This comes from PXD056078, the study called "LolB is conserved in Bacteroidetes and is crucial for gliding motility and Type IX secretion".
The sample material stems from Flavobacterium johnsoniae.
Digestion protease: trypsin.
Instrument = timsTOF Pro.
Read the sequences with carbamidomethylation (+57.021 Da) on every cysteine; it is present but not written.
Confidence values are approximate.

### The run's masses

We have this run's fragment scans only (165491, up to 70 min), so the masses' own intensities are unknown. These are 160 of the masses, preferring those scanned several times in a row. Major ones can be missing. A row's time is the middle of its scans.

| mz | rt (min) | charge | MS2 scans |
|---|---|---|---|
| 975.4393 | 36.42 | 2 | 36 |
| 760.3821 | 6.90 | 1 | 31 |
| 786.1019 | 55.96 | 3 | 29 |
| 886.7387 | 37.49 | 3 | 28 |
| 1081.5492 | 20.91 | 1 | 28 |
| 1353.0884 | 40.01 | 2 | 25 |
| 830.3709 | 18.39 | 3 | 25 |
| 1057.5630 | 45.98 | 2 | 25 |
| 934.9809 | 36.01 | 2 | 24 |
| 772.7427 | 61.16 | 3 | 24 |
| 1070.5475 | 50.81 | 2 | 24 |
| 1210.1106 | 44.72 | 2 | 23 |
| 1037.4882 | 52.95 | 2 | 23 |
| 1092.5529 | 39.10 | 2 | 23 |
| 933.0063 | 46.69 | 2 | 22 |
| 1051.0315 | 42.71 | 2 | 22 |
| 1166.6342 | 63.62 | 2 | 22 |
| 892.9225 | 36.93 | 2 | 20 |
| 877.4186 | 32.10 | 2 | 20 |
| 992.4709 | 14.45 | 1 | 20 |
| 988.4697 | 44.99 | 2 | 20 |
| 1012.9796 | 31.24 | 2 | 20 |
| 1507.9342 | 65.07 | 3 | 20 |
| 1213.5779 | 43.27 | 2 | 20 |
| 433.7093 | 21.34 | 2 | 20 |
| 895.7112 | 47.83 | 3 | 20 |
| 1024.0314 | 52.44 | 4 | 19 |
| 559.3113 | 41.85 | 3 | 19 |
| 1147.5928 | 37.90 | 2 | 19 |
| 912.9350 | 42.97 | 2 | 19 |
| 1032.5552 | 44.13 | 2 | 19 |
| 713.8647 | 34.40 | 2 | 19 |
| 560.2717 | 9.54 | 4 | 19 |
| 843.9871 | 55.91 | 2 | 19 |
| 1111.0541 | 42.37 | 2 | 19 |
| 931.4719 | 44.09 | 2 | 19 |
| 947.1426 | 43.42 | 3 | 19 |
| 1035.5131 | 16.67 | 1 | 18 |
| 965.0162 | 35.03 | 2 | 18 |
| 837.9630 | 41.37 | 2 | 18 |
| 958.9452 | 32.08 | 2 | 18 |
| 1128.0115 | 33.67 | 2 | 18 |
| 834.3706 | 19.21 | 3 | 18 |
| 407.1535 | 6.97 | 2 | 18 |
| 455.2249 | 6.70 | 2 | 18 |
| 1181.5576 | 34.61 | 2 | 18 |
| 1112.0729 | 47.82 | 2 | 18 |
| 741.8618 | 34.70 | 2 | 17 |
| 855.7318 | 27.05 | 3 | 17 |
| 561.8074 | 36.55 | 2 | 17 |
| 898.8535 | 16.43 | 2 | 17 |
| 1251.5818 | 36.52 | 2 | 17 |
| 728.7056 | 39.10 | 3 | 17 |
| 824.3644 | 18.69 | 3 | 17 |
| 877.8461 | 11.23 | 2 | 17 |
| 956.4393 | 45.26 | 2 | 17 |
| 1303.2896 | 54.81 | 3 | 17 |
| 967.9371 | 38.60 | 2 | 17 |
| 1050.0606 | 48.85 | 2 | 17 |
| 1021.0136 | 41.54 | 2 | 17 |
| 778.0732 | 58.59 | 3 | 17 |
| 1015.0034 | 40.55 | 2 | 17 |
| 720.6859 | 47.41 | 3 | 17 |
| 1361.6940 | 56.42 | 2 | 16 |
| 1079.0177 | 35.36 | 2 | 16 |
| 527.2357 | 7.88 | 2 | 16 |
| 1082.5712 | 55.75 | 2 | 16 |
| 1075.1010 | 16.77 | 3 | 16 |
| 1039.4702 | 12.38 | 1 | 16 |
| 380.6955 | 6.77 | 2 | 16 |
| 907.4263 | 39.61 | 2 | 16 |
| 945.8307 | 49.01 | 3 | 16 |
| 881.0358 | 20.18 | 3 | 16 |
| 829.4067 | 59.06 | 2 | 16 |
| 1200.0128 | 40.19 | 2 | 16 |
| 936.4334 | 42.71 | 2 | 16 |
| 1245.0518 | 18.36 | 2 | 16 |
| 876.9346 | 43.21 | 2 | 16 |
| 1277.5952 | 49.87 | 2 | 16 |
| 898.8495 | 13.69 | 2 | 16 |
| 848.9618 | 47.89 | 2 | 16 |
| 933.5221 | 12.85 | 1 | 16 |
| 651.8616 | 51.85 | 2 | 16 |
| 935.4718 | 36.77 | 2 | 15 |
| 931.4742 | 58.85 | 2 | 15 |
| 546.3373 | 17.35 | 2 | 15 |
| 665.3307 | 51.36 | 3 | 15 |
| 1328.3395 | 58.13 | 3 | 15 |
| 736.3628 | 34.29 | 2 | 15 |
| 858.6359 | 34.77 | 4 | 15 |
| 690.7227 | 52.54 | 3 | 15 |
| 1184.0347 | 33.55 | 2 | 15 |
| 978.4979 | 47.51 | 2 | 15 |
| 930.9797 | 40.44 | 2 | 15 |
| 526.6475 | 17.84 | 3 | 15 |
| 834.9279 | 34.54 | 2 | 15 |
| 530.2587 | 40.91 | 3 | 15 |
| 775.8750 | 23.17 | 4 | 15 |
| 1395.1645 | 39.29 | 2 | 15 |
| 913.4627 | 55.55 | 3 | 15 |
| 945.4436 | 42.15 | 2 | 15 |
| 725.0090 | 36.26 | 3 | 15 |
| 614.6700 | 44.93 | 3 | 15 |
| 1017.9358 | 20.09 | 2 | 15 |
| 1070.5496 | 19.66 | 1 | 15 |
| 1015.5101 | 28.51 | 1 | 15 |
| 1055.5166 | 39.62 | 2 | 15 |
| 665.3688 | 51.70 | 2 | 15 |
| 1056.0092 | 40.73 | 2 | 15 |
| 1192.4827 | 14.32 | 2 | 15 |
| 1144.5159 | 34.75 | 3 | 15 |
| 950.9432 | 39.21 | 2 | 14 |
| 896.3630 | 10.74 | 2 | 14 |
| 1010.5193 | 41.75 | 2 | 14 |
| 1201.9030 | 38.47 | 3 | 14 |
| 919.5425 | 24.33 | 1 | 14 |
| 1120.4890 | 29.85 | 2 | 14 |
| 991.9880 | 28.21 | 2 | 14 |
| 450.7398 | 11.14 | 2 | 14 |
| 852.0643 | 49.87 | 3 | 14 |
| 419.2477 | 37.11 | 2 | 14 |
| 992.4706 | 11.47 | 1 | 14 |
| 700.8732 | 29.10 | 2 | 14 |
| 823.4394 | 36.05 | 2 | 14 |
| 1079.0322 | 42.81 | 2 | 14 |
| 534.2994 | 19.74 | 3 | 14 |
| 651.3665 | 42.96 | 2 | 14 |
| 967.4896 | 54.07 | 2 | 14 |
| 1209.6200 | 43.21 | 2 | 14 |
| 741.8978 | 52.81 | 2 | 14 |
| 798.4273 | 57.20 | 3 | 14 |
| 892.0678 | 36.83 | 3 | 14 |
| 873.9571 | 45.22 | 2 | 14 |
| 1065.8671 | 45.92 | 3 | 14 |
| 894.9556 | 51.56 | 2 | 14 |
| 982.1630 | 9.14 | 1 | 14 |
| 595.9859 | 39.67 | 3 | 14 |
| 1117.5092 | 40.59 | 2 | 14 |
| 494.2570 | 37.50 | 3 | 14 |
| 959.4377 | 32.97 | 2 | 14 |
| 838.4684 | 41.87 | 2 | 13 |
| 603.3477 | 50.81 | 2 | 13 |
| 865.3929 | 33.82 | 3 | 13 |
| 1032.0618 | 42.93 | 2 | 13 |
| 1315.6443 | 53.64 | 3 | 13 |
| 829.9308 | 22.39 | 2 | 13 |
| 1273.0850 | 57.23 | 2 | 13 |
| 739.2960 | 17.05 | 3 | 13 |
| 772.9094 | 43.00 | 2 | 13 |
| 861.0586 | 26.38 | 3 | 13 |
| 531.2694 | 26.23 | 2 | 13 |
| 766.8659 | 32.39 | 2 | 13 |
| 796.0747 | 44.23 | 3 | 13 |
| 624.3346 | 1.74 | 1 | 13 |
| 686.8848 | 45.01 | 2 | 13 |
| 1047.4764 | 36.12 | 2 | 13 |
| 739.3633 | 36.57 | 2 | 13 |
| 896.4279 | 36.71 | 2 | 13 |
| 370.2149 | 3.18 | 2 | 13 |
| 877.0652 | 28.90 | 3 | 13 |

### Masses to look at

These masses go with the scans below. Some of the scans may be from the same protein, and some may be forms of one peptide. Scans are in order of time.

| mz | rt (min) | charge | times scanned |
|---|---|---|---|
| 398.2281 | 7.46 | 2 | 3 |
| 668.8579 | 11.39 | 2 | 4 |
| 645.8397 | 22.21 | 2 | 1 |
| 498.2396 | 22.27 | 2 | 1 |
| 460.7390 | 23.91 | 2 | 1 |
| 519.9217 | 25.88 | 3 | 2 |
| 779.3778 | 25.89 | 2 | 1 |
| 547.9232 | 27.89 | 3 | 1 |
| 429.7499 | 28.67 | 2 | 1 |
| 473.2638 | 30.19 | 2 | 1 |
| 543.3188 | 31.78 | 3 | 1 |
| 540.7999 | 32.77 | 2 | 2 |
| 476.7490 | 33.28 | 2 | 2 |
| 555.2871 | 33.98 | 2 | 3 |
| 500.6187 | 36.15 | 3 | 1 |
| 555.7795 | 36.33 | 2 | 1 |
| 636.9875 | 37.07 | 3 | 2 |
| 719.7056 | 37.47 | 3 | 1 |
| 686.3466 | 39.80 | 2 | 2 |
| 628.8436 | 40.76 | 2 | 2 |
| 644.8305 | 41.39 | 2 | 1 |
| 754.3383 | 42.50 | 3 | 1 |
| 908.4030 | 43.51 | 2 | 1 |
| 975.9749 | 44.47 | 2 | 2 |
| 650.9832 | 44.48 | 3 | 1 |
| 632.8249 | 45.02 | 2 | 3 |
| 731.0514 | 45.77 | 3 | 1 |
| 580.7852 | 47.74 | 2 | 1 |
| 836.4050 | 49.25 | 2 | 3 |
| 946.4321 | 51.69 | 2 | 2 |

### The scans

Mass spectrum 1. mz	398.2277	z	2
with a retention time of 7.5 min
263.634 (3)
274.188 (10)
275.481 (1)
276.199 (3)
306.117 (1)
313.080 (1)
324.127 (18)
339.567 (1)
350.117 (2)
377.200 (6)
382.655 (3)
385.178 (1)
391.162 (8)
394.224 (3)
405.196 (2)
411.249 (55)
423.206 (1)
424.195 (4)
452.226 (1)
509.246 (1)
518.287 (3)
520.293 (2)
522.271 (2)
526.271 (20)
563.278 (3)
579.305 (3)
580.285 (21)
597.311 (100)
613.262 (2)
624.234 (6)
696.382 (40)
Ions assigned: y2 +VR at 274.19, y3 +H at 411.25, y4 +D at 526.27, y5 +A at 597.31, y6 +V at 696.38, b5 at 522.27, y3-NH3 at 394.22, y4-NH3 at 509.25, y5-H2O at 579.31, y5-NH3 at 580.29
Ranking:
* VVADHVR [99%]
Source protein: Alanine--tRNA ligase (alaS, A5FIP9)

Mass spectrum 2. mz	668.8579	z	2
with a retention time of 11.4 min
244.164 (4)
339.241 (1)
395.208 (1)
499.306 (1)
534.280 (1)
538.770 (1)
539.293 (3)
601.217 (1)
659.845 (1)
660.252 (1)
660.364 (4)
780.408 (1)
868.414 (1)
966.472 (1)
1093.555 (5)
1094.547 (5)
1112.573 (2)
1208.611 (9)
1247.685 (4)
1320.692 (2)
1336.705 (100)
Ions assigned: y2 +PK at 244.16, y5 +ASH at 539.29, y11 at 1208.61, b3 +KPI at 339.24, b10 at 1093.56, y10-NH3 at 1094.55, b7-H2O at 780.41, b10-NH3(2+) at 538.77, p-H2O(2+) at 659.85, p at 1336.71
Ranking:
* KPICEAVASHPK [90%]
Source protein: Prephenate dehydrogenase (SAMN05444388_11135, A0A1M5T9K6)

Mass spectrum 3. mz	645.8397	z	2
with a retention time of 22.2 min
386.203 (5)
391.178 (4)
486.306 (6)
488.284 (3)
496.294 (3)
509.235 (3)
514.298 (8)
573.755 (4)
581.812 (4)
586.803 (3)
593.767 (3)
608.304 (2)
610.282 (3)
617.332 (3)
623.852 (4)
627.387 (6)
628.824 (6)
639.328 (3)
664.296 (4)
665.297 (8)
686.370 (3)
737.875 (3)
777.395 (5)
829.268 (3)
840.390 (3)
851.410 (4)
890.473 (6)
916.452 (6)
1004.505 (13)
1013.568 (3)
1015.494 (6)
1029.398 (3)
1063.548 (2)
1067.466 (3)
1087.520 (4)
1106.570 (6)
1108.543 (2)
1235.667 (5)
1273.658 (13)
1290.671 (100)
Ions assigned: y5 at 664.30, y6 +I at 777.40, y7 +I at 890.47, y8 +N at 1004.51, y10(2+) +KT at 617.33, b5 at 514.30, b6 +I at 627.39, b8 +CE at 916.45, b5-H2O at 496.29, a5 at 486.31, p at 1290.67
Ranking:
* GKTNIICEVEK [99%]
Source protein: Prephenate dehydrogenase (SAMN05444388_11135, A0A1M5T9K6)

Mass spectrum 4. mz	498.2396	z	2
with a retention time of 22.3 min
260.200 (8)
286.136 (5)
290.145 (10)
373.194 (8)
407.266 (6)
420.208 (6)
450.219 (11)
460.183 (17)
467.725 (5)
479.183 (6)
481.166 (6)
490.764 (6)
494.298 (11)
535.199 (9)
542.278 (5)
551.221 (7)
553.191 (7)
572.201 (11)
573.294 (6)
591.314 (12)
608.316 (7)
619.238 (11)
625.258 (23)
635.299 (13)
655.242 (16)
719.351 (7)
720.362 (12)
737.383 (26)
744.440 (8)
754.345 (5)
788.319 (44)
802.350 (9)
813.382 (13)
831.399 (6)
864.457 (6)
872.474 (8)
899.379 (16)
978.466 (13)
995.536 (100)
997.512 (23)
Ions assigned: y2 +LK at 260.20, y3 +F at 407.27, y4 +S at 494.30, y6 +EN at 737.38, y5-NH3 at 591.31, y6-NH3 at 720.36
Ranking:
* EEENSFLK [90%]
Source protein: Alanine--tRNA ligase (alaS, A5FIP9)

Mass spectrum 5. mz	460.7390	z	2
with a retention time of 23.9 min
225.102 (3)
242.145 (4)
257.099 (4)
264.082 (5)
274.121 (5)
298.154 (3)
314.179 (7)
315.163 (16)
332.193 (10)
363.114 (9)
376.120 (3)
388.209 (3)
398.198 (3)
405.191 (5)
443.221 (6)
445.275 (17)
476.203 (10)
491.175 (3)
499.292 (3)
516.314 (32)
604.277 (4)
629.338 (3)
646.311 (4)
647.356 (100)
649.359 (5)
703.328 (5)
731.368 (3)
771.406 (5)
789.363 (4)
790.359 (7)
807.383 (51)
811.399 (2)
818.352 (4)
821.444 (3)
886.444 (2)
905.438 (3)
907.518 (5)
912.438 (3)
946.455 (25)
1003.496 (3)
Ions assigned: y3 +QGK at 332.19, y4 +L at 445.28, y5 +A at 516.31, y6 +M at 647.36, y7 +C at 807.38, b2 +LC at 274.12, b4 +MA at 476.20, y3-NH3 at 315.16, y5-NH3 at 499.29, y7-NH3 at 790.36, internal CMA at 363.11
Ranking:
* LCMALQGK [99%]
Source protein: Alanine--tRNA ligase (alaS, A5FIP9)

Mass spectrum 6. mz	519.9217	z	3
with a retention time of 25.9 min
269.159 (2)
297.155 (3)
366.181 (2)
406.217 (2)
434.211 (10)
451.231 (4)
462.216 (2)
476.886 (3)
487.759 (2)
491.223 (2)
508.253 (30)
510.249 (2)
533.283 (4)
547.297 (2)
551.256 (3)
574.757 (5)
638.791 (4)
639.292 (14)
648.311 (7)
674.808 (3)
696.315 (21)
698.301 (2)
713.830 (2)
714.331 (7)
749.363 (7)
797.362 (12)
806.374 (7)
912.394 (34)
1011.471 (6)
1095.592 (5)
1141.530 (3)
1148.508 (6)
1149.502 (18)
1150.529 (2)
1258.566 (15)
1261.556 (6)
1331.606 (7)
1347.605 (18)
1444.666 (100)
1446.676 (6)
Ions assigned: y3 +FER at 451.23, y4 +G at 508.25, y5 +M at 639.29, y6 +G at 696.32, y7 +T at 797.36, y8 +D at 912.39, y10 +HV at 1148.51, y10(2+) at 574.76, y11(2+) +Q at 638.79, y12 +A at 1347.61, y13 +P at 1444.67, b5 at 547.30, y4-NH3 at 491.22, y11-H2O at 1258.57, y13-H2O(2+) at 713.83, y13-NH3(2+) at 714.33, internal PAQ at 297.16, internal PAQHV at 533.28, internal PAQHVD at 648.31
Ranking:
* LPAQHVDTGMGFER [99%]
Source protein: Alanine--tRNA ligase (alaS, A5FIP9)

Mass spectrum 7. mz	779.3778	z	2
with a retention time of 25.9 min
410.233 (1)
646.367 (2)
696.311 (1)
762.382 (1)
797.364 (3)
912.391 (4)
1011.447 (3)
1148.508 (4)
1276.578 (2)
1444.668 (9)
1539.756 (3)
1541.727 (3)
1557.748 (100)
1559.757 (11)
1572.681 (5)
Same neutral mass as scan 6, in a different charge state and at about the same time. Recurring here: that scan's y6, y7, y8, y10 and y13.
Ions assigned: y6 at 696.31, y7 +T at 797.36, y8 +D at 912.39, y9 +V at 1011.45, y10 +H at 1148.51, y11 +Q at 1276.58, y13 +PA at 1444.67, b4 at 410.23, b6 +HV at 646.37, p at 1557.75
Ranking:
* LPAQHVDTGMGFER [99%]
Source protein: Alanine--tRNA ligase (alaS, A5FIP9)

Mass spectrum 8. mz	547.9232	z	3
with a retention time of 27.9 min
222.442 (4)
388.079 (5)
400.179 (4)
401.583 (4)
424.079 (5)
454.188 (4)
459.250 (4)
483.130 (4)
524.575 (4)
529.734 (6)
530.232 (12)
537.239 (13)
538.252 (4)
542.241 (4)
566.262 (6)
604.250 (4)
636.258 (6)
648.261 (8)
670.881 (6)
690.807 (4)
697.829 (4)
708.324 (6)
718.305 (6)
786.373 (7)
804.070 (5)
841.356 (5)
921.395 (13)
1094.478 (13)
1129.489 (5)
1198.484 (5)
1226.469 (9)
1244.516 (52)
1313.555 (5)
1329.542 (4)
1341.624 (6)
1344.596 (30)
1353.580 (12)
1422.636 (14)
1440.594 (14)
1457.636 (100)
Ions assigned: y5 at 636.26, y8 +GLD at 921.40, y9(2+) +H at 529.73, y10 +A at 1129.49, y11 +D at 1244.52, y13 +NV at 1457.64, y13-NH3 at 1440.59, p-NH3(3+) at 542.24, internal NVDA at 400.18
Ranking:
* ALNVDAHGLDEMDNK [90%]
Source protein: Holliday junction branch migration complex subunit RuvB (ruvB, A5FJE5)

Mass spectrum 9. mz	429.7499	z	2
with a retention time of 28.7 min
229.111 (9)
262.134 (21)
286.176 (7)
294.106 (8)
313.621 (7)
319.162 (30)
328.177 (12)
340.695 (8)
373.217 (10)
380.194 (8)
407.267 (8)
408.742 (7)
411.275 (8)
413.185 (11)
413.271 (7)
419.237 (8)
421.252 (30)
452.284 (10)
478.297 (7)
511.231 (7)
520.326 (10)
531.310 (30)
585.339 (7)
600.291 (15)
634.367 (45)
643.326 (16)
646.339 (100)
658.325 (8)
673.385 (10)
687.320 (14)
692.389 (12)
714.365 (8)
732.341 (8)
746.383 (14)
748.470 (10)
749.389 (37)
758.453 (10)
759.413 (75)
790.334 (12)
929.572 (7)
Ions assigned: y3 +GDK at 319.16, y5 +LV at 531.31, y6 +D at 646.34, y7 +L at 759.41
Ranking:
* VLDLVGDK [99%]
Source protein: Prephenate dehydrogenase (SAMN05444388_11135, A0A1M5T9K6)

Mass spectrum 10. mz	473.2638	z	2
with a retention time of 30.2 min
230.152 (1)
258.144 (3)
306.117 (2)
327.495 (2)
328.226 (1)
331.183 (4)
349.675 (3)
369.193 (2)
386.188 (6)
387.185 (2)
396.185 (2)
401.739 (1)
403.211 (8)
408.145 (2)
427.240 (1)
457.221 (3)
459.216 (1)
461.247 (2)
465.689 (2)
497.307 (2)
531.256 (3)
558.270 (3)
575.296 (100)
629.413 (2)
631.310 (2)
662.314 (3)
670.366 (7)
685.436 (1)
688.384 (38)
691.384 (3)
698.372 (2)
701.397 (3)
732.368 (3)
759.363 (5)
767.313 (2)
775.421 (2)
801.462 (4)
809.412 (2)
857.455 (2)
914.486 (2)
Ions assigned: y3 +PMR at 403.21, y5 +TA at 575.30, y6 +L at 688.38, y7 +L at 801.46, b3 +SGL at 258.14, y3-NH3 at 386.19, y4-NH3 at 457.22, y5-NH3 at 558.27, y6-H2O at 670.37, a3 at 230.15
Ranking:
* SGLLTAPMR [99%]
Source protein: Holliday junction branch migration complex subunit RuvB (ruvB, A5FJE5)

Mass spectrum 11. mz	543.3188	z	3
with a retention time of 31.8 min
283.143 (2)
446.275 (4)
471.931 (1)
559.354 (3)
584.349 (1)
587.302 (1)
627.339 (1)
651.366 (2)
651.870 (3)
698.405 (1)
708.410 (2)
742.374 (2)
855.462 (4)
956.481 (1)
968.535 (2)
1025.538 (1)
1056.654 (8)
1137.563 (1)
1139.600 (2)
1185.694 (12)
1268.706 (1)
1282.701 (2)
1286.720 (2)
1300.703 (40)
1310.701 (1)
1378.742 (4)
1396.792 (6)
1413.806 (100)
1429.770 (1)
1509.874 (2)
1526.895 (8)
Ions assigned: y4 at 446.28, y5 +L at 559.35, y9 at 1056.65, y10 +E at 1185.69, y11 +D at 1300.70, y12 +I at 1413.81, y13 +L at 1526.90, y10-H2O(2+) at 584.35, y11-H2O at 1282.70, y12-NH3 at 1396.79, y12-H2O(2+) at 698.41, y13-NH3 at 1509.87
Ranking:
* TLIDEDRIILGNKK [99%]
Source protein: Alanine--tRNA ligase (alaS, A5FIP9)

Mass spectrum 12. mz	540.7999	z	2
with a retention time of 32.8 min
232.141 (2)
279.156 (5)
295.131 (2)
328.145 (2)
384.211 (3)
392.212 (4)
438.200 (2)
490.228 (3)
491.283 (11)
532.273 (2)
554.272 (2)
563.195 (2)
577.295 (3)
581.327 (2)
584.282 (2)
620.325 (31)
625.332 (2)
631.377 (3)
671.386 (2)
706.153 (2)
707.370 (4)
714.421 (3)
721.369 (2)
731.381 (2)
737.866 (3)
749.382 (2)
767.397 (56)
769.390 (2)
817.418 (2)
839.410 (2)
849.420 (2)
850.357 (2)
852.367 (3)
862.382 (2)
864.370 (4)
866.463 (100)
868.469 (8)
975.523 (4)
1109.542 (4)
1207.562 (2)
Ions assigned: y4 at 392.21, y5 +V at 491.28, y6 +E at 620.33, y7 +F at 767.40, y8 +V at 866.46, y7-H2O at 749.38
Ranking:
* TIVFEVGSTK [99%]
Source protein: Prephenate dehydrogenase (SAMN05444388_11135, A0A1M5T9K6)

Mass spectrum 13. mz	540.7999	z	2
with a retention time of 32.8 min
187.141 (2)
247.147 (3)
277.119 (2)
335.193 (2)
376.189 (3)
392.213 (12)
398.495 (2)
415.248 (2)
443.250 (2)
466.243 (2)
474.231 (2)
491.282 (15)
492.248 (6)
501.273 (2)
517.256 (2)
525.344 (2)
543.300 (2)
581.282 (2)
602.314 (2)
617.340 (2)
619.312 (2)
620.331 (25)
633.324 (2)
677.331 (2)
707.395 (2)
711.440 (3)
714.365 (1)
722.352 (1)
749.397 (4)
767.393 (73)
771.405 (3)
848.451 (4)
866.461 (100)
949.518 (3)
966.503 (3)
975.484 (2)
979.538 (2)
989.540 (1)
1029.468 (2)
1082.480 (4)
Same precursor as scan 12 and at about the same time. Recurring here: scan 12's y4, y5, y6, y7 and y8.
Ions assigned: y3 +STK at 335.19, y4 +G at 392.21, y5 +V at 491.28, y6 +E at 620.33, y7 +F at 767.39, y8 +V at 866.46, y9 +I at 979.54, y6-H2O at 602.31, y8-H2O at 848.45, a2 at 187.14, internal FE at 277.12, internal VFE at 376.19
Ranking:
* TIVFEVGSTK [99%]
Source protein: Prephenate dehydrogenase (SAMN05444388_11135, A0A1M5T9K6)

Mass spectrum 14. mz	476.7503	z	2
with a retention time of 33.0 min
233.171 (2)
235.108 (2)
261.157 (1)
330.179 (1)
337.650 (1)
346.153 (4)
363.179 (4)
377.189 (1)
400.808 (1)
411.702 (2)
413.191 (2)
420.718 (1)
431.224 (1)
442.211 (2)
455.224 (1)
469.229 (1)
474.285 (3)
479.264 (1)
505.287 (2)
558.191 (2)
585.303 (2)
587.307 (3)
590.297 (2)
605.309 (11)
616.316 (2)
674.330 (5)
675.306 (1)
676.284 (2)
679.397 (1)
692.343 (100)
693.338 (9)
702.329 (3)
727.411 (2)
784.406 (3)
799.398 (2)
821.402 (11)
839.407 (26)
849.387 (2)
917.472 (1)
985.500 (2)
Ions assigned: y3 +GMR at 363.18, y5 +EI at 605.31, y6 +S at 692.34, y7 +F at 839.41, b2 +LF at 261.16, y3-NH3 at 346.15, y5-H2O at 587.31, y6-H2O at 674.33, y6-NH3 at 675.31, y7-H2O at 821.40, y7-NH3(2+) at 411.70, b3-H2O at 330.18, internal FS at 235.11
Ranking:
* LFSEIGMR [98%]
Source protein: Prephenate dehydrogenase (SAMN05444388_11135, A0A1M5T9K6)

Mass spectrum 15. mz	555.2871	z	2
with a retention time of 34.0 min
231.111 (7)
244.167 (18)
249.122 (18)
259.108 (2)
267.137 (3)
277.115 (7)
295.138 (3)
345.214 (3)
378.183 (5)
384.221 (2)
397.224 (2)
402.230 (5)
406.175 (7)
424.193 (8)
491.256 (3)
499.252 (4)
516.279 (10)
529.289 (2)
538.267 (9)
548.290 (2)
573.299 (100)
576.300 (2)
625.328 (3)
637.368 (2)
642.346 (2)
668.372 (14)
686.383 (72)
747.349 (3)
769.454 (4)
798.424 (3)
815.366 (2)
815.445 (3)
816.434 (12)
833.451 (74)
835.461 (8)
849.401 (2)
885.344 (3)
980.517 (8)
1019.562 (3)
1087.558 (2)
Ions assigned: y2 +PK at 244.17, y3 +T at 345.21, y4 +G at 402.23, y5 +N at 516.28, y6 +G at 573.30, y7 +L at 686.38, y8 +F at 833.45, y9 +F at 980.52, b2 +EF at 277.12, b3 +F at 424.19, y4-H2O at 384.22, y5-NH3 at 499.25, y7-H2O at 668.37, y8-H2O at 815.45, y8-NH3 at 816.43, b2-H2O at 259.11, b3-H2O at 406.18, b7-H2O at 747.35, a2 at 249.12
Ranking:
* EFFLGNGTPK [99%]
Source protein: Alanine--tRNA ligase (alaS, A5FIP9)

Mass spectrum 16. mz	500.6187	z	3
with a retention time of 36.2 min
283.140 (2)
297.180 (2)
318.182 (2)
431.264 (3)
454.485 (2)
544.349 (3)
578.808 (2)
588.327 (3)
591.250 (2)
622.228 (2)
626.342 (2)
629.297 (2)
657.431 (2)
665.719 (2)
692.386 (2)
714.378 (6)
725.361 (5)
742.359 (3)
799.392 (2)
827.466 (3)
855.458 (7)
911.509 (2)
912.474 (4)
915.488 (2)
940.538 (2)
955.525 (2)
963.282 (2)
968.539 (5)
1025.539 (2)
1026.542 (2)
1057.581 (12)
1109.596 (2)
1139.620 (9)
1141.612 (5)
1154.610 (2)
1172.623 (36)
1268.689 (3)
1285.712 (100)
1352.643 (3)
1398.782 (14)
Relative to scan 11, the neutral mass is about 128.10 Da lighter. Moved by the same mass: scan 11's y4 to 318.18 (y3 here), y5 to 431.26 (y4 here), y10 to 1057.58 (y9 here), y11 to 1172.62 (y10 here), y12 to 1285.71 (y11 here).
Ions assigned: y3 +GNK at 318.18, y4 +L at 431.26, y5 +I at 544.35, y6 +I at 657.43, y9 +EDR at 1057.58, y10 +D at 1172.62, y11 +I at 1285.71, y12 +L at 1398.78, y10-H2O at 1154.61, y11-NH3 at 1268.69
Ranking:
* TLIDEDRIILGNK [99%]
Source protein: Alanine--tRNA ligase (alaS, A5FIP9)

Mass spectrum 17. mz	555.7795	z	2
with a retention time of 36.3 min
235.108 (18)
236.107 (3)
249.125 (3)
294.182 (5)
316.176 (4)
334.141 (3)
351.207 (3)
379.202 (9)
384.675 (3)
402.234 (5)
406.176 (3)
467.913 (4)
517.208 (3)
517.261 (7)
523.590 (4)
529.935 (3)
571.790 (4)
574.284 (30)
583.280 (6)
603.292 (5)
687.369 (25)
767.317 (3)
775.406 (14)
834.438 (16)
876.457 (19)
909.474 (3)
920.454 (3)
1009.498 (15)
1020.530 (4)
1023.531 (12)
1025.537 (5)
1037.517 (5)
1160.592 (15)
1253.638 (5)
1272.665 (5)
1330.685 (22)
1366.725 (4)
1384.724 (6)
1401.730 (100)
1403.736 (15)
Compared with scan 15, this peptide measures about 0.98 Da heavier. The peaks in common include scan 15's y4. Moved by the same mass: scan 15's y5 to 517.26, y6 to 574.28, y7 to 687.37, y8 to 834.44.
Ions assigned: y4 at 402.23, y5 +N[Deamidated] at 517.26, y6 +G at 574.28, y7 +L at 687.37, y8 +F at 834.44, b3-H2O at 406.18, a2 at 249.13
Ranking:
* EFFLGN[Deamidated]GTPK [99%]
Source protein: Alanine--tRNA ligase (alaS, A5FIP9)

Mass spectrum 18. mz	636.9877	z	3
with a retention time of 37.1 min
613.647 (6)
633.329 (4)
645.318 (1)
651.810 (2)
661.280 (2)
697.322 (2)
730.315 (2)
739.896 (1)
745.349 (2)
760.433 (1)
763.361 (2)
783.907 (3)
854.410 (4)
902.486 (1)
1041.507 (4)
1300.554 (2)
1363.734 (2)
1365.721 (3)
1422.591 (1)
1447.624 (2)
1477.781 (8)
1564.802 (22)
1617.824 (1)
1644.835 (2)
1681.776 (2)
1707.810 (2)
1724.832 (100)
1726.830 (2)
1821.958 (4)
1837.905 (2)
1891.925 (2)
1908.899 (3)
Ions assigned: y11 at 1363.73, y12 +N at 1477.78, y13 +S at 1564.80, y14 +C at 1724.83, y15 +L at 1837.91, y14-NH3 at 1707.81, y14-NH3(2+) at 854.41
Ranking:
* ALCSNVIREEENSFLK [90%]
Source protein: Alanine--tRNA ligase (alaS, A5FIP9)

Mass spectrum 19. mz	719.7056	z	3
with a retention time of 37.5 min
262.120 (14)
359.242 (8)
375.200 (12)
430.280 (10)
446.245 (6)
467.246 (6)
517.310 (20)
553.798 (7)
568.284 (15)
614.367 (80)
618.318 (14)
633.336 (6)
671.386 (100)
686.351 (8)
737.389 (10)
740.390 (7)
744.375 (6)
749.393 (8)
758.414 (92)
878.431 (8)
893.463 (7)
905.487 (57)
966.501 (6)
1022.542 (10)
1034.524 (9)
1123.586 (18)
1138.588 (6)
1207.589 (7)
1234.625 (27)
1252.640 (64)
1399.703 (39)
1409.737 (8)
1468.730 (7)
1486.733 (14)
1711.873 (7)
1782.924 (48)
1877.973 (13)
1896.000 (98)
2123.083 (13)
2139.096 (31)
Ions assigned: y3 +AIR at 359.24, y4 +A at 430.28, y5 +S at 517.31, y6 +P at 614.37, y7 +G at 671.39, y8 +S at 758.41, y9 +F at 905.49, y10 +E at 1034.52, y11(2+) +T at 568.28, y15(2+) at 737.39, y17 +TH at 1711.87, y18 +A at 1782.92, y19 +I at 1896.00, b2 +NF at 262.12, b3 +I at 375.20, b4 +A at 446.25, b10 at 1022.54, b11 +T at 1123.59, b12 +E at 1252.64, b13 +F at 1399.70, b14 +S at 1486.73, y19-H2O at 1877.97, b12-H2O at 1234.63, b12-NH3(2+) at 618.32, b14-H2O at 1468.73
Ranking:
* NFIATHPIAGTEFSGPSAAIR [99%]
Source protein: Prephenate dehydrogenase (SAMN05444388_11135, A0A1M5T9K6)

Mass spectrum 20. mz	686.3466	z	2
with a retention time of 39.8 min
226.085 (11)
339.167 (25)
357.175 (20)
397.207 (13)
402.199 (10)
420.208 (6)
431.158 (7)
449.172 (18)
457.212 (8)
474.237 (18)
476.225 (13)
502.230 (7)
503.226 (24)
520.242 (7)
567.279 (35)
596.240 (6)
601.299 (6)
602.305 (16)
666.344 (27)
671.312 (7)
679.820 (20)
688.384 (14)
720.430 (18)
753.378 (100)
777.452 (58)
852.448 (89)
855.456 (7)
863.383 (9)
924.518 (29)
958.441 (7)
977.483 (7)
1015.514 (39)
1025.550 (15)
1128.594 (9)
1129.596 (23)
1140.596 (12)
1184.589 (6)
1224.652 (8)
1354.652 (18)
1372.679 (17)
Ions assigned: y4 at 420.21, y5 +F at 567.28, y6 +V at 666.34, y7 +S at 753.38, y8 +V at 852.45, y9 +Y at 1015.51, y10 +L at 1128.59, b3 +ENL at 357.18, b4 +Y at 520.24, y4-H2O at 402.20, b2-H2O at 226.09, b3-H2O at 339.17, b4-H2O at 502.23, b5-H2O at 601.30
Ranking:
* ENLYVSVFEGSK [99%]
Source protein: Alanine--tRNA ligase (alaS, A5FIP9)
Probable co-eluting peptide: MTDTFGPIIYSK, 2+, precursor 686.84. Ions: y3 at 397.21, b4 at 449.17, b5 at 596.24, y6 at 720.43, y7 at 777.45, y8 at 924.52, y10 at 1140.60

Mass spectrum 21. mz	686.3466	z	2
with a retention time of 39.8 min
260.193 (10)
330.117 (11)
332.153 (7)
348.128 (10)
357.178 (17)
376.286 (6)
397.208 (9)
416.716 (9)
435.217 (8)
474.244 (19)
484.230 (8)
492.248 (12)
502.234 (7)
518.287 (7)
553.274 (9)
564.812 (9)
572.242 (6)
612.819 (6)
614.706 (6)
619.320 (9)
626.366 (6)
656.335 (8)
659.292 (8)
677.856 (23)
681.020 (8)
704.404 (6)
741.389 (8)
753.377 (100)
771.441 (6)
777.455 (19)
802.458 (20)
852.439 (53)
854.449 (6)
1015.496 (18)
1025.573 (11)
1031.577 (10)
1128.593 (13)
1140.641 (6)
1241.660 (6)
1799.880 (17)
The same precursor as scan 20 and at about the same time. Recurring here: scan 20's b3, y7, y8, y9 and y10.
Ions assigned: y7 at 753.38, y8 +V at 852.44, y9 +Y at 1015.50, y10 +L at 1128.59, b3 +ENL at 357.18, b5 +YV at 619.32, y11-H2O(2+) at 612.82, b4-H2O at 502.23
Ranking:
* ENLYVSVFEGSK [90%]
Source protein: Alanine--tRNA ligase (alaS, A5FIP9)

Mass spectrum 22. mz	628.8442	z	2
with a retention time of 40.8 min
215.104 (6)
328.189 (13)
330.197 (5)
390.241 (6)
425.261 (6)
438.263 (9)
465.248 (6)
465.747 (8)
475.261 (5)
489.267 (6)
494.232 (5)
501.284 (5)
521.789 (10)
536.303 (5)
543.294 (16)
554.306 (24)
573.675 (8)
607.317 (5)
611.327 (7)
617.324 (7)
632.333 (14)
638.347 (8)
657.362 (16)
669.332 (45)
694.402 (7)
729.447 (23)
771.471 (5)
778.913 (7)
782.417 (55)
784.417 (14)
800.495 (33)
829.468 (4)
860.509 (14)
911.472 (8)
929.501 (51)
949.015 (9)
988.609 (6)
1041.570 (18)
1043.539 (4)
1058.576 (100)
Ions assigned: y3 +IHR at 425.26, y4 +E at 554.31, y5 +D at 669.33, y6 +I at 782.42, y7 +F at 929.50, y7(2+) at 465.25, y8(2+) +L at 521.79, b2 +DV at 215.10, b3 +L at 328.19, b4 +F at 475.26, y4-H2O at 536.30, y7-H2O at 911.47
Ranking:
* DVLFIDEIHR [90%]
Source protein: Holliday junction branch migration complex subunit RuvB (ruvB, A5FJE5)

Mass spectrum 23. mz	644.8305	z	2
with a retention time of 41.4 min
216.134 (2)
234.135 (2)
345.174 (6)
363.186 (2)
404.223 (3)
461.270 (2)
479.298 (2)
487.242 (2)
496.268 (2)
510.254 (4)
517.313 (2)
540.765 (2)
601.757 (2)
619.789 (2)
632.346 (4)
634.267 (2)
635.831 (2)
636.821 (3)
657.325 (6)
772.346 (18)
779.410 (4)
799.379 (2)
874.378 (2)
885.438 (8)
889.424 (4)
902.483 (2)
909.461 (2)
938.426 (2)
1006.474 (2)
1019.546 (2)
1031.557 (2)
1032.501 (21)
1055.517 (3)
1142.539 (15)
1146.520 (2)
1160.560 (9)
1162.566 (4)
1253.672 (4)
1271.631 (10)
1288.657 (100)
Ions assigned: y3 +ESK at 363.19, y4 +F at 510.25, y5 +F at 657.33, y6 +D at 772.35, y7 +L at 885.44, y8 +F at 1032.50, y9 +Q at 1160.56, b3 +KQF at 404.22, b4 +L at 517.31, b5 +D at 632.35, b6 +F at 779.41, b8 +FE at 1055.52, b9 +S at 1142.54, y2-H2O at 216.13, y3-H2O at 345.17, b7-NH3 at 909.46, p-H2O(2+) at 635.83, p at 1288.66
Ranking:
* KQFLDFFESK [99%]
Source protein: Alanine--tRNA ligase (alaS, A5FIP9)

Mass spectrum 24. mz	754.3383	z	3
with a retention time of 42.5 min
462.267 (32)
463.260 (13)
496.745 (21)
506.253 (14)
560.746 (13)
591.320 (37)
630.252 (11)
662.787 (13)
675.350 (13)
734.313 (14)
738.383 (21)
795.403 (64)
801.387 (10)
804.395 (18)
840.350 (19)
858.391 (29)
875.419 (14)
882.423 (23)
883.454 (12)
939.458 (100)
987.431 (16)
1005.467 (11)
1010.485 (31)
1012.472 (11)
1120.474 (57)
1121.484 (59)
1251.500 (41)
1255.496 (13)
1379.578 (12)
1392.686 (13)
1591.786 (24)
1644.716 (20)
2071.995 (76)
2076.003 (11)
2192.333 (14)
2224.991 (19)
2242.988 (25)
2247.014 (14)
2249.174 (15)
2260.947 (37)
Ions assigned: y4 at 462.27, y5 +E at 591.32, y6 +F at 738.38, y7 +G at 795.40, y8 +S at 882.42, y9 +G at 939.46, y10 +A at 1010.49, b7 at 858.39, b8 +F at 1005.47, b9 +D at 1120.47, b9(2+) at 560.75, b10 +M at 1251.50, b12 +AG at 1379.58, y10-H2O(2+) at 496.75, b8-H2O at 987.43, b9 M+1 at 1121.48
Ranking:
* EKDEQDIFDMAGSGFESTVR [99%]
Source protein: Prephenate dehydrogenase (SAMN05444388_11135, A0A1M5T9K6)

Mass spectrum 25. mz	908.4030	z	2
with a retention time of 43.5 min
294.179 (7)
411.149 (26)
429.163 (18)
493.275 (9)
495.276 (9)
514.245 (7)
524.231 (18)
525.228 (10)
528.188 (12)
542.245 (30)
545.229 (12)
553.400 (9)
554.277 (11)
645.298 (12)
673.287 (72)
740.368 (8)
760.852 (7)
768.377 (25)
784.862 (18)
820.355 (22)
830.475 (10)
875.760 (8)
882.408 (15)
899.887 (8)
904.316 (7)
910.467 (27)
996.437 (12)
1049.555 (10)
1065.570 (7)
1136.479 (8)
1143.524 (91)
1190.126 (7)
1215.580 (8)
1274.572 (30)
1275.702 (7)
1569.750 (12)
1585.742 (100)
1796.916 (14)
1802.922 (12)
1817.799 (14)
Ions assigned: y2 +FK at 294.18, y4 +AQ at 493.28, y7 +SGM at 768.38, y8 +N at 882.41, y9 +N at 996.44, y10 +F at 1143.52, y11 +M at 1274.57, y14 +PTL at 1585.74, b4 at 429.16, b5 +L at 542.25, b6 +M at 673.29, b7 +F at 820.36, y14-NH3(2+) at 784.86, b4-H2O at 411.15, b5-H2O at 524.23, p-NH3(2+) at 899.89
Ranking:
* DDPTLMFNNSGMAQFK [99%]
Source protein: Alanine--tRNA ligase (alaS, A5FIP9)

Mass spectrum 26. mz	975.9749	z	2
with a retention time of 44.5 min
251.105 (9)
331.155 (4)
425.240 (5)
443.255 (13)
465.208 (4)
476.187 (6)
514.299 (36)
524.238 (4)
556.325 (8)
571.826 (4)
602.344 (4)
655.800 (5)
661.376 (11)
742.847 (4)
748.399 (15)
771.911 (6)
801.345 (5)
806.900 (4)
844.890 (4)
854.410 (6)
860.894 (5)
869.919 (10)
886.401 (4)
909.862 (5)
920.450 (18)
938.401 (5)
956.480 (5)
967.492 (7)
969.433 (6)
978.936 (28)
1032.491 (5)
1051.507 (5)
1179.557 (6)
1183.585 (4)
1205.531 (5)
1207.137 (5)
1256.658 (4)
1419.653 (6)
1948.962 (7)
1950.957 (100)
Ions assigned: y4 at 514.30, y5 +F at 661.38, y6 +S at 748.40, y8 +GD at 920.45, y9 +M at 1051.51, y10 +Q at 1179.56, y15(2+) at 869.92, b4 at 443.26, b5 +L at 556.33, y15-H2O(2+) at 860.89, b4-H2O at 425.24, b13-H2O at 1419.65, p at 1950.96, internal SEQM at 476.19
Ranking:
* LVETLSEQMGDSFPEIR [99%]
Source protein: Alanine--tRNA ligase (alaS, A5FIP9)

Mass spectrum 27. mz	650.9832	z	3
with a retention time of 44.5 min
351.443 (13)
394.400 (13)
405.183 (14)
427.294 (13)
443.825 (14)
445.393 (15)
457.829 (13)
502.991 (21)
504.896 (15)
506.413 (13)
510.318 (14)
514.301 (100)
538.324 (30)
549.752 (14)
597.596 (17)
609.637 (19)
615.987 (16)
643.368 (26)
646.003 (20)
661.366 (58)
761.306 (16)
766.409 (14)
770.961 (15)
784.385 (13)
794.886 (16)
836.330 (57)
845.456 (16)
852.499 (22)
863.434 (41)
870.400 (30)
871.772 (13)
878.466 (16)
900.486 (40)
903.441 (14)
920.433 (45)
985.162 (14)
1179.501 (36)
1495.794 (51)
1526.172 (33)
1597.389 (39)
The same neutral mass as scan 26, in a different charge state and at about the same time. Shared peaks include that scan's y4, y5 and y8.
Ions assigned: y4 at 514.30, y5 +F at 661.37, y7 +DS at 863.43, y8 +G at 920.43, b6 at 643.37, b5-H2O at 538.32
Ranking:
* LVETLSEQMGDSFPEIR [90%]
Source protein: Alanine--tRNA ligase (alaS, A5FIP9)

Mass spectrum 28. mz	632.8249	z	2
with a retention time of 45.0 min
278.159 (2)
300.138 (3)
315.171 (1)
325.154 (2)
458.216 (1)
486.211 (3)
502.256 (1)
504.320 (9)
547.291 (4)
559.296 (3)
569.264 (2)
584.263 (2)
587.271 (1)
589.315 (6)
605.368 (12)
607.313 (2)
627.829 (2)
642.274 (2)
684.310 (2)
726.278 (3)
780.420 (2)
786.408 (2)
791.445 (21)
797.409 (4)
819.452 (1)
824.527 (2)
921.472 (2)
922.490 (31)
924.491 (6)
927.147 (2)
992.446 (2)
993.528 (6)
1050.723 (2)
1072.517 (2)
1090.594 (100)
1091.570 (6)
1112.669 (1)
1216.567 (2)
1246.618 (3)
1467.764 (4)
Ions assigned: y4 at 504.32, y5 +T at 605.37, y6 +W at 791.45, y7 +M at 922.49, y8 +A at 993.53, y10(2+) +SP at 589.32, b4-H2O at 325.15, b6-H2O at 642.27, internal PAM at 300.14, internal PAMWT at 587.27
Ranking:
* SSPAMWTPIFK [99%]
Source protein: Prephenate dehydrogenase (SAMN05444388_11135, A0A1M5T9K6)

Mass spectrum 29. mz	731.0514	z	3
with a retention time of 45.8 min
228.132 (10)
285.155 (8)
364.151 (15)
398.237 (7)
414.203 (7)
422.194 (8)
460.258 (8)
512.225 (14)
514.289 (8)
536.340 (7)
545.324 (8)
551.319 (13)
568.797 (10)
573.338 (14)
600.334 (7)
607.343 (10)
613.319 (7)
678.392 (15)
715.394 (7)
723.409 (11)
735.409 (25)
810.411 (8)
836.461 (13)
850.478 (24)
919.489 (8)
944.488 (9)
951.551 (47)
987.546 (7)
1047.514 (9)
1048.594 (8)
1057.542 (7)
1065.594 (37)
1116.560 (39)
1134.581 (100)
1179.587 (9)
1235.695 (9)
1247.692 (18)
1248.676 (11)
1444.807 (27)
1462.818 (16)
Ions assigned: y6 at 678.39, y7 +G at 735.41, y8 +T at 836.46, y11 +PSN at 1134.58, y12 +L at 1247.69, b5 at 460.26, b6 +I at 573.34, b10 at 944.49, y11-H2O at 1116.56
Ranking:
* AVAFAIADGQLPSNTGAGYVIR [90%]
Source protein: Alanine--tRNA ligase (alaS, A5FIP9)
Probable co-eluting peptide: NLGLNTTVNYILK, 2+, precursor 731.92. Ions: b2 at 228.13, b3 at 285.16, b4 at 398.24, y4 at 536.34, y8 at 951.55, y9 at 1065.59, y11 at 1235.70

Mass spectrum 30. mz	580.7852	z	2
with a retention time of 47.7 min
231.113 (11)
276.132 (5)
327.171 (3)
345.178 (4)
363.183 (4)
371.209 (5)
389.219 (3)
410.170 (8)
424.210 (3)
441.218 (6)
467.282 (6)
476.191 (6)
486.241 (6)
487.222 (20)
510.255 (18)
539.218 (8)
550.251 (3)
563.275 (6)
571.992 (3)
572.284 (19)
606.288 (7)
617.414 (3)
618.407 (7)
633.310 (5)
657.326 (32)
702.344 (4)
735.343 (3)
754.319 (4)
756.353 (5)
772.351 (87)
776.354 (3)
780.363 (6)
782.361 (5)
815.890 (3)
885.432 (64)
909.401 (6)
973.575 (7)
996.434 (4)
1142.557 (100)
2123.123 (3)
Against scan 23, this peptide measures about 128.09 Da lighter. Shared peaks include scan 23's y3, y4, y5, y6 and y7. Shifted by that mass: scan 23's b3 to 276.13 (b2 here), b4 to 389.22 (b3 here).
Ions assigned: y3 +ESK at 363.18, y4 +F at 510.26, y5 +F at 657.33, y6 +D at 772.35, y7 +L at 885.43, b2 +QF at 276.13, b3 +L at 389.22, y3-H2O at 345.18, b3-H2O at 371.21, b4-H2O at 486.24, b4-NH3 at 487.22, b5-H2O at 633.31, b6-H2O at 780.36, b7-H2O at 909.40, b8-H2O at 996.43, internal DFF at 410.17
Ranking:
* QFLDFFESK [99%]
Source protein: Alanine--tRNA ligase (alaS, A5FIP9)

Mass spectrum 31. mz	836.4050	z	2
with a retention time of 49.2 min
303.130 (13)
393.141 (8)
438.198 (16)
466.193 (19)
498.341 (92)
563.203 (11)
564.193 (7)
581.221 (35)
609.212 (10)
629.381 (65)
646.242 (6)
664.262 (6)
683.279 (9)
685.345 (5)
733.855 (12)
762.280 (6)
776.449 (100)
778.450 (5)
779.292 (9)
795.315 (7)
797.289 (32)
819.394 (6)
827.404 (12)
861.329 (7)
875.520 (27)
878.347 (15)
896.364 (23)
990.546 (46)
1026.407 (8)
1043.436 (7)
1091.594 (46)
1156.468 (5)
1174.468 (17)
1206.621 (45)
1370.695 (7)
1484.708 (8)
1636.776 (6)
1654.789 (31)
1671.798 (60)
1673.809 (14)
Ions assigned: y4 at 498.34, y5 +M at 629.38, y6 +F at 776.45, y7 +V at 875.52, y8 +D at 990.55, y9 +T at 1091.59, y10 +D at 1206.62, y11(2+) +Y at 685.35, b3 +TSN at 303.13, b4 +Y at 466.19, b5 +D at 581.22, b7 +TD at 797.29, b8 +V at 896.36, b9 +F at 1043.44, b10 +M at 1174.47, y12-NH3(2+) at 733.86, b5-NH3 at 564.19, b6-H2O at 664.26, b7-H2O at 779.29, b8-H2O at 878.35, b9-NH3 at 1026.41, b10-H2O at 1156.47, a4 at 438.20, p-H2O(2+) at 827.40, p at 1671.80, internal NYD at 393.14
Ranking:
* TSNYDTDVFMPLIR [99%]
Source protein: Alanine--tRNA ligase (alaS, A5FIP9)

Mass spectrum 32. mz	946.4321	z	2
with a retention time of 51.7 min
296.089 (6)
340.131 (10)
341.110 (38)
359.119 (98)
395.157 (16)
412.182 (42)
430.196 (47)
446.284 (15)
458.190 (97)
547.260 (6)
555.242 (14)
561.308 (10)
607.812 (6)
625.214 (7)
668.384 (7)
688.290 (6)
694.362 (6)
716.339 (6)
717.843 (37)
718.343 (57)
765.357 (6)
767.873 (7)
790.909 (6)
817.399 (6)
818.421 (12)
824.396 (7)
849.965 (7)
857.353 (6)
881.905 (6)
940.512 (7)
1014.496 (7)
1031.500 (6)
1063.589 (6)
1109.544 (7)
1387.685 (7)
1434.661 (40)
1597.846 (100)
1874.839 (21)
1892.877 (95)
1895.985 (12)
Ions assigned: y3 +IWK at 446.28, y4 +D at 561.31, y6 +AW at 818.42, y11 at 1434.66, y11(2+) at 717.84, y13(2+) +NV at 824.40, y14(2+) +D at 881.91, b3 +EDN at 359.12, b4 +V at 458.19, b5 +P at 555.24, b3-H2O at 341.11, a4 at 430.20, y11(2+) M+1 at 718.34
Ranking:
* EDNVPFDQEAWDIWK [99%]
Source protein: Alanine--tRNA ligase (alaS, A5FIP9)

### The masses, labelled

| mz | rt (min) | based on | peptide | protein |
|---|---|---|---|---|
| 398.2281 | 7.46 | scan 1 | VVADHVR | alaS |
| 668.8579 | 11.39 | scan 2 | KPICEAVASHPK | Prephenate dehydrogenase (A0A1M5T9K6) |
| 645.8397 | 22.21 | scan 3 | GKTNIICEVEK | Prephenate dehydrogenase (A0A1M5T9K6) |
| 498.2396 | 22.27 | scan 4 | EEENSFLK | alaS |
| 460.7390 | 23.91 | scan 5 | LCMALQGK | alaS |
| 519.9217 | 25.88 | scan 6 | LPAQHVDTGMGFER | alaS |
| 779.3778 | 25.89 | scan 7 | LPAQHVDTGMGFER | alaS |
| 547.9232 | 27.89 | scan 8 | ALNVDAHGLDEMDNK | ruvB |
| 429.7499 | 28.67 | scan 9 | VLDLVGDK | Prephenate dehydrogenase (A0A1M5T9K6) |
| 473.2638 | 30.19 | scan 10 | SGLLTAPMR | ruvB |
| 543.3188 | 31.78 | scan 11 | TLIDEDRIILGNKK | alaS |
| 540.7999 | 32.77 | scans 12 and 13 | TIVFEVGSTK | Prephenate dehydrogenase (A0A1M5T9K6) |
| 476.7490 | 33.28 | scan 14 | LFSEIGMR | Prephenate dehydrogenase (A0A1M5T9K6) |
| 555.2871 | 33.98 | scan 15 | EFFLGNGTPK | alaS |
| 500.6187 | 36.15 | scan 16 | TLIDEDRIILGNK | alaS |
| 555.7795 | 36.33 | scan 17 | EFFLGN[Deamidated]GTPK | alaS |
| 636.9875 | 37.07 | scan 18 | ALCSNVIREEENSFLK | alaS |
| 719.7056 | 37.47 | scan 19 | NFIATHPIAGTEFSGPSAAIR | Prephenate dehydrogenase (A0A1M5T9K6) |
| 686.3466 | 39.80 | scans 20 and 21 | ENLYVSVFEGSK | alaS |
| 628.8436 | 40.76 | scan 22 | DVLFIDEIHR | ruvB |
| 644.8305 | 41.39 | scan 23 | KQFLDFFESK | alaS |
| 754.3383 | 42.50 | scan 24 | EKDEQDIFDMAGSGFESTVR | Prephenate dehydrogenase (A0A1M5T9K6) |
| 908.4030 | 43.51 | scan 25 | DDPTLMFNNSGMAQFK | alaS |
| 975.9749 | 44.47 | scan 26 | LVETLSEQMGDSFPEIR | alaS |
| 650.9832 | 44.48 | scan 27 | LVETLSEQMGDSFPEIR | alaS |
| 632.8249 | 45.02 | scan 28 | SSPAMWTPIFK | Prephenate dehydrogenase (A0A1M5T9K6) |
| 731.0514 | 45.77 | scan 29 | AVAFAIADGQLPSNTGAGYVIR | alaS |
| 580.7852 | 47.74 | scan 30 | QFLDFFESK | alaS |
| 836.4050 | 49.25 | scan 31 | TSNYDTDVFMPLIR | alaS |
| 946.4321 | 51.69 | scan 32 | EDNVPFDQEAWDIWK | alaS |

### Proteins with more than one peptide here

- Scans 1, 4, 5, 6, 7, 11, 15, 16, 17, 18, 20, 21, 23, 25, 26, 27, 29, 30, 31 and 32: 16 peptides of Alanine--tRNA ligase (alaS, A5FIP9). These scans cover residues 8-17, 31-56, 122-162, 228-263, 294-322, 346-362 and 366-381 of its 879 residues.
- Scans 2, 3, 9, 12, 13, 14, 19, 24 and 28: 8 peptides of Prephenate dehydrogenase (SAMN05444388_11135, A0A1M5T9K6). These scans cover residues 78-107, 110-130, 135-145, 157-164, 199-218 and 222-232 of its 284 residues.
- Scans 8, 10 and 22: 3 peptides of Holliday junction branch migration complex subunit RuvB (ruvB, A5FJE5). These scans cover residues 108-117, 164-172 and 253-267 of its 340 residues.